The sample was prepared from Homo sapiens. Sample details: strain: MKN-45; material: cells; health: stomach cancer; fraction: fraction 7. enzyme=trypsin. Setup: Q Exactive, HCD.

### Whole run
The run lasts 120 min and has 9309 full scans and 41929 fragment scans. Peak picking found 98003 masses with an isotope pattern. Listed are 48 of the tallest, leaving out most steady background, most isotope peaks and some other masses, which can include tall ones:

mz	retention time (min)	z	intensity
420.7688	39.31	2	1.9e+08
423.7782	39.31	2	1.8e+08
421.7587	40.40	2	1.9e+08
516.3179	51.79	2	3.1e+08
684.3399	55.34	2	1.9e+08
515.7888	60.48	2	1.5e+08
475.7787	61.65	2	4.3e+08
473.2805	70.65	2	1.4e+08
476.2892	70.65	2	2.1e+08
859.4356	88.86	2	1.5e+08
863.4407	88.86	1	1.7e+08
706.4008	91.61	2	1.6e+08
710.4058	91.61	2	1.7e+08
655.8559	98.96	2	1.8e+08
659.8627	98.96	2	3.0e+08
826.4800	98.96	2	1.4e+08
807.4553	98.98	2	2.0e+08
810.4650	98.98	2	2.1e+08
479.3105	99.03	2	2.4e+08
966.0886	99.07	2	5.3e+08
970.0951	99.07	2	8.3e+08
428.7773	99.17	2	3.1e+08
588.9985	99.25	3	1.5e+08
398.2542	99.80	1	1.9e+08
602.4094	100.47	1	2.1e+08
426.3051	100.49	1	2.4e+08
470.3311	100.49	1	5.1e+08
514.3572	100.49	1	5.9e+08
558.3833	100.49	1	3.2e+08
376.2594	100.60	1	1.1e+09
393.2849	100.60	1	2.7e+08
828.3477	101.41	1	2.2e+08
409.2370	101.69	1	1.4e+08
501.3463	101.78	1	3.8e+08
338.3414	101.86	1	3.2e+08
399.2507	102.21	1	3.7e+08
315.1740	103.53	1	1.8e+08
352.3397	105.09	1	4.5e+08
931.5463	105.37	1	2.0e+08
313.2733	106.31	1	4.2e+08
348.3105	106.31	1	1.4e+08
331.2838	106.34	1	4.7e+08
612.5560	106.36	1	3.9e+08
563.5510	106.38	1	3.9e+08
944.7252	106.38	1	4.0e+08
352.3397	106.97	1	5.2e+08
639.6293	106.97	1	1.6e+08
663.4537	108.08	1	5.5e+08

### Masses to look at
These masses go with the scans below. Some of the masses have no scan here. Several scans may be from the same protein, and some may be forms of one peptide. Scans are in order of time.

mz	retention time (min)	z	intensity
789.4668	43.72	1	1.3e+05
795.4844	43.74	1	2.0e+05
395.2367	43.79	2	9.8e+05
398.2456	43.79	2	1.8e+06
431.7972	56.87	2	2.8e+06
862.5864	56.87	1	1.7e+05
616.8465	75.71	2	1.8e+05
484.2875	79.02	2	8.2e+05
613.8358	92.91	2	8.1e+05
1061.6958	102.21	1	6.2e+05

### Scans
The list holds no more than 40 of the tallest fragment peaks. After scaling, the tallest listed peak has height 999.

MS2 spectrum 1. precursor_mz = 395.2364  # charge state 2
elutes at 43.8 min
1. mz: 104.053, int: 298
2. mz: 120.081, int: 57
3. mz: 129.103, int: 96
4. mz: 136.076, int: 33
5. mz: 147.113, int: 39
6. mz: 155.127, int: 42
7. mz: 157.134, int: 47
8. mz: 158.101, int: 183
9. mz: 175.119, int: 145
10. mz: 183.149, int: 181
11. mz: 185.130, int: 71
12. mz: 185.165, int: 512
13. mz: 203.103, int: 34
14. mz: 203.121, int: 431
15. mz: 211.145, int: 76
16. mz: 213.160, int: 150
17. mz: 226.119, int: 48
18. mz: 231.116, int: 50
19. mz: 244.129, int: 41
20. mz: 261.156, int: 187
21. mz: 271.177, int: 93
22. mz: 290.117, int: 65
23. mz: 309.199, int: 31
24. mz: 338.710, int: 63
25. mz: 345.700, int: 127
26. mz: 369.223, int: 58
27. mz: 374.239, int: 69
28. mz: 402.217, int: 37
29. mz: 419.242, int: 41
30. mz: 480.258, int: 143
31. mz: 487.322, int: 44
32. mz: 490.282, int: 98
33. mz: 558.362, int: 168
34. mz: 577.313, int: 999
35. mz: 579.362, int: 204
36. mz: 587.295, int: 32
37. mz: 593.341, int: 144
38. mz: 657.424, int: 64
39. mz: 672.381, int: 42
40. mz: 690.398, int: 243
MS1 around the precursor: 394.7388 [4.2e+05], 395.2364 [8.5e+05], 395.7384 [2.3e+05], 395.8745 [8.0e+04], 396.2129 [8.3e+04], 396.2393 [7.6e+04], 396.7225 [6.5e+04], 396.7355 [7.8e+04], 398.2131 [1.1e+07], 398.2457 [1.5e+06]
Possible peptides:
1. VLSAMIR, 95%
Annotation:
577.31 y5
185.17 a2
104.05 imm M
690.40 y6
213.16 b2
175.12 y1
345.70 y6++
490.28 y4
271.18 y2-NH3
290.12 internal SAM
672.38 y6-H2O
419.24 y3
402.22 y3-NH3

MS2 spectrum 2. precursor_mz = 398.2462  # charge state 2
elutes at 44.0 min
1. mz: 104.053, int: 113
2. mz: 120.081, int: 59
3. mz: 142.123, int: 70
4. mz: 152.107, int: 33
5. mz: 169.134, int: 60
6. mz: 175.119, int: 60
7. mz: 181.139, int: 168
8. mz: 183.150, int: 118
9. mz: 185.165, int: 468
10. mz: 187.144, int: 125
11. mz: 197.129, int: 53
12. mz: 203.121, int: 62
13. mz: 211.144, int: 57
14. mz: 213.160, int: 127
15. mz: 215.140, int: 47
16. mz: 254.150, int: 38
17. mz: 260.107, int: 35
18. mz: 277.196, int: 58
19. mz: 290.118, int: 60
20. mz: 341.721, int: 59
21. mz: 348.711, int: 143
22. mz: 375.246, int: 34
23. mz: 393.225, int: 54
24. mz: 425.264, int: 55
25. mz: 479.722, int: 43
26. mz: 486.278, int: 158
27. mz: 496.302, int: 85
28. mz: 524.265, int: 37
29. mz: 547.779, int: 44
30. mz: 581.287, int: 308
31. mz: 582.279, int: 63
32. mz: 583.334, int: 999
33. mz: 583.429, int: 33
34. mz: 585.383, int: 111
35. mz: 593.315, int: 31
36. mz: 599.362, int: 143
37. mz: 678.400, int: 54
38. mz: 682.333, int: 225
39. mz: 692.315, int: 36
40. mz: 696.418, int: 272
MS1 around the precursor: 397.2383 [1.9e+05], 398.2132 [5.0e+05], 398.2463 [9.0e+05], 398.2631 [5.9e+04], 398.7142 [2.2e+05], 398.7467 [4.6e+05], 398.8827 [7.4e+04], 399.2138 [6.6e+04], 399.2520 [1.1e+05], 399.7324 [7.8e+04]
Compared with scan 1, this peptide measures about 6.02 Da heavier. Recurring here: scan 1's b2. Moved by the same mass: scan 1's y1 to 181.14, y3 to 425.26, y4 to 496.30, y5 to 583.33, y6 to 696.42.
Possible peptides:
1. VLSAMIR[+6.0201], 99%
Annotation:
583.33 y5
185.17 a2
696.42 y6
181.14 y1
348.71 y6++
213.16 b2
104.05 imm M
496.30 y4
290.12 internal SAM
277.20 y2-NH3
425.26 y3

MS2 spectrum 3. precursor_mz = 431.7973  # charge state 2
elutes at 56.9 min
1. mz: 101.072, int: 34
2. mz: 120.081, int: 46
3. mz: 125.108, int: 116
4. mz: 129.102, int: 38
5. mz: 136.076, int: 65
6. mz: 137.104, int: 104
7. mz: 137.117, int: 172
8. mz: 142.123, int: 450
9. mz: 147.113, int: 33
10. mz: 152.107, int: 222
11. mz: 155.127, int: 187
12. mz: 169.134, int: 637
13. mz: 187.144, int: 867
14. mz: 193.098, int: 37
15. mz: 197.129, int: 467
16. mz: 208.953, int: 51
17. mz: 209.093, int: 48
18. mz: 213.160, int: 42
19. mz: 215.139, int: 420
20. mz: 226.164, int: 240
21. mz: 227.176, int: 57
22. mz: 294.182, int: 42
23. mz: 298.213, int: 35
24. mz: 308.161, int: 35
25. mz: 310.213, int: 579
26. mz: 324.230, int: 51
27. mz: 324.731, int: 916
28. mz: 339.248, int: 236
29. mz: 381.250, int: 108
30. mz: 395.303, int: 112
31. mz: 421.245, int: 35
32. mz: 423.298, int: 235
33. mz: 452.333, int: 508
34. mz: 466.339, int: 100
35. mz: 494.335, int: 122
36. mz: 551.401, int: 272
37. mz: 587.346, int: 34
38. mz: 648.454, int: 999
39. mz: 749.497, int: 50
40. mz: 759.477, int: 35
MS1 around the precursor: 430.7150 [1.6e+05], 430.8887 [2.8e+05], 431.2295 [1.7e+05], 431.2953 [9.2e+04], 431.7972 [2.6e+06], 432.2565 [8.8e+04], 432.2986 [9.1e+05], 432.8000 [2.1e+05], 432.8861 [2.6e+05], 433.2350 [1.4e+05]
Possible peptides:
1. LTPVLLAK[+8.0142], 99%
Annotation:
648.45 y6
324.73 y6++
187.14 a2
310.21 internal PVL
452.33 y4
197.13 b2-H2O
215.14 b2
551.40 y5
226.16 y2
339.25 y3
423.30 internal PVLL
155.13 y1
137.12 y1-H2O
494.34 internal PVLLA
227.18 internal LL
749.50 y7
294.18 b3-H2O
213.16 internal VL
298.21 internal LLA

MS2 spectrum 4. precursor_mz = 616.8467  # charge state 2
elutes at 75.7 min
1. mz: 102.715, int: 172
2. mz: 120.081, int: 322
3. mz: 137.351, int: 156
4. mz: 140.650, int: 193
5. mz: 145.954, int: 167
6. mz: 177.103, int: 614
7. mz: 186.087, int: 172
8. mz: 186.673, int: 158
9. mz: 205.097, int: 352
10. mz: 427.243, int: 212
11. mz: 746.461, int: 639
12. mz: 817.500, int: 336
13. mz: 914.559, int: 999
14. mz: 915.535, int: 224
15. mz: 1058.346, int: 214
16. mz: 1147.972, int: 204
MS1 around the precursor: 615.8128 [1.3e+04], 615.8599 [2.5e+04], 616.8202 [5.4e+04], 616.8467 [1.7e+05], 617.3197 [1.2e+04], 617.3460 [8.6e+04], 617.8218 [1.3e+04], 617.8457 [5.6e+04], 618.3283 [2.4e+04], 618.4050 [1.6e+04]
Possible peptides:
1. GFNPAQPLNIR[+6.0201], 85%
Annotation:
914.56 y8
746.46 y6
177.10 a2
205.10 b2
817.50 y7
120.08 imm F

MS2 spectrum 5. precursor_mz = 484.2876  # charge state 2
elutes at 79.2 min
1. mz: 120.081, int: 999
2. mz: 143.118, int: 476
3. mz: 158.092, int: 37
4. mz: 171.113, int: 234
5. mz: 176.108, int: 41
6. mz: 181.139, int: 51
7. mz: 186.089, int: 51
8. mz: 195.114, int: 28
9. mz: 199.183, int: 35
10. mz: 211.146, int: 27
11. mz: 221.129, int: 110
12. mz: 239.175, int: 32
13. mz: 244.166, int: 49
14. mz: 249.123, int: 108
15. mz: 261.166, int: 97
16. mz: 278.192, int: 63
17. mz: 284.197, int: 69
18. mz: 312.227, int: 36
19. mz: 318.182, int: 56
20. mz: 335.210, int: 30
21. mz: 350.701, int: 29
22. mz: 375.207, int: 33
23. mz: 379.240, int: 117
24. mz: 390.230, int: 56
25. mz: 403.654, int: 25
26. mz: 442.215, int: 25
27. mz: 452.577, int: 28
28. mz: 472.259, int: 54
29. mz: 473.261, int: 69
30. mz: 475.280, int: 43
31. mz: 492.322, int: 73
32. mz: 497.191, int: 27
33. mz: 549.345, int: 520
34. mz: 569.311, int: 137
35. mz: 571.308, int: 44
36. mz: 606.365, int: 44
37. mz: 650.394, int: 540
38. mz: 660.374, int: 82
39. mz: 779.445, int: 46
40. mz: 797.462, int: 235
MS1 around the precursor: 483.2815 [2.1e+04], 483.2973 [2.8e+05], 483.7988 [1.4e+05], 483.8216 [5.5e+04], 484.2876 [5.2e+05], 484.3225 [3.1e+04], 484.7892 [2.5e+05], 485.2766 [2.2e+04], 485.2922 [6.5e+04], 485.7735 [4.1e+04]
Possible peptides:
1. GLFTGLTPR[+6.0201], 99%
Annotation:
120.08 imm F
650.39 y6
549.35 y5
143.12 a2
797.46 y7
171.11 b2
379.24 y3
221.13 internal FT-CO
249.12 internal FT
261.17 y2-NH3
492.32 y4
278.19 y2
318.18 b3
390.23 y7-H2O++
181.14 y1
779.45 y7-H2O
475.28 prec-H2O++

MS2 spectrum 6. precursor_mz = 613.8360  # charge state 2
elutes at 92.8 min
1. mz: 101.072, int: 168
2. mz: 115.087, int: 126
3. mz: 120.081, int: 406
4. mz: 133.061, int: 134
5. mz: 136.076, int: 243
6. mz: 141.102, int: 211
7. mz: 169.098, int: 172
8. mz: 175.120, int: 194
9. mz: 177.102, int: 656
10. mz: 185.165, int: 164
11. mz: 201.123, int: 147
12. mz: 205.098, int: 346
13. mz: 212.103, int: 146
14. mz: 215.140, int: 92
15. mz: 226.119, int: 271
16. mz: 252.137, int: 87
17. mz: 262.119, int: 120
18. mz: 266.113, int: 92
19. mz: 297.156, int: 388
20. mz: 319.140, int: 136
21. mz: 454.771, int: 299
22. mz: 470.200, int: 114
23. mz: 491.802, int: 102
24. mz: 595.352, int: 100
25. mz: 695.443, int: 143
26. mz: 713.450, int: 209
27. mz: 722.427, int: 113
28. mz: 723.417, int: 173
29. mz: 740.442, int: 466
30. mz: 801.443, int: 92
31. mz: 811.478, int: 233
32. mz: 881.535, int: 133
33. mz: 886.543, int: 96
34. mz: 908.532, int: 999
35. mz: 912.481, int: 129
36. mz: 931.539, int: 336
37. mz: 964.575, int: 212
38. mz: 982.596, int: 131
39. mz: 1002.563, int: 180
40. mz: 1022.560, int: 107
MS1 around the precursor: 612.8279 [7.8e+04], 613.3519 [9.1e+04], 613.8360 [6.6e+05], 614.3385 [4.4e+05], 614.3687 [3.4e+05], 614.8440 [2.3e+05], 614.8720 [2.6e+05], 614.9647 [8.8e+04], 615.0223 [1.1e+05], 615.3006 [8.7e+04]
Against scan 4, the neutral mass is about 6.02 Da lighter. The peaks in common include that scan's b2. Shifted by that mass: that scan's y6 to 740.44, y7 to 811.48, y8 to 908.53.
Possible peptides:
1. GFNPAQPLNIR, 99%
Annotation:
908.53 y8
177.10 a2
740.44 y6
120.08 imm F
297.16 internal PAQ
205.10 b2
454.77 y8++
226.12 internal QP
811.48 y7
141.10 internal PA-CO
175.12 y1
723.42 y6-NH3
169.10 internal PA
101.07 imm Q
212.10 internal NP
319.14 b3
262.12 internal FN
470.20 b5-NH3
595.35 y5-NH3

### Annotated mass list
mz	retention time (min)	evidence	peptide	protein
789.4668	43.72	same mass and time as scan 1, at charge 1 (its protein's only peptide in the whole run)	VLSAMIR	DNPH1 (rests on one peptide)
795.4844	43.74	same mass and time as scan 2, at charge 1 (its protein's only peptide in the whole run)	VLSAMIR[+6.0201]	DNPH1 (rests on one peptide)
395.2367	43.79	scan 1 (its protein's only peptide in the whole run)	VLSAMIR	DNPH1 (rests on one peptide)
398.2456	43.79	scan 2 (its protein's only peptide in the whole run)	VLSAMIR[+6.0201]	DNPH1 (rests on one peptide)
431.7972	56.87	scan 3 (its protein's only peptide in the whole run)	LTPVLLAK[+8.0142]	DCTN2 (rests on one peptide)
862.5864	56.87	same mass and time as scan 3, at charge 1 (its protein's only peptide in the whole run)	LTPVLLAK[+8.0142]	DCTN2 (rests on one peptide)
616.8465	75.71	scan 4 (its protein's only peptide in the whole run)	GFNPAQPLNIR[+6.0201]	NUP160 (rests on one peptide)
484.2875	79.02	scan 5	GLFTGLTPR[+6.0201]	MTCH2
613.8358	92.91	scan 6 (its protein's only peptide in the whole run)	GFNPAQPLNIR	NUP160 (rests on one peptide)
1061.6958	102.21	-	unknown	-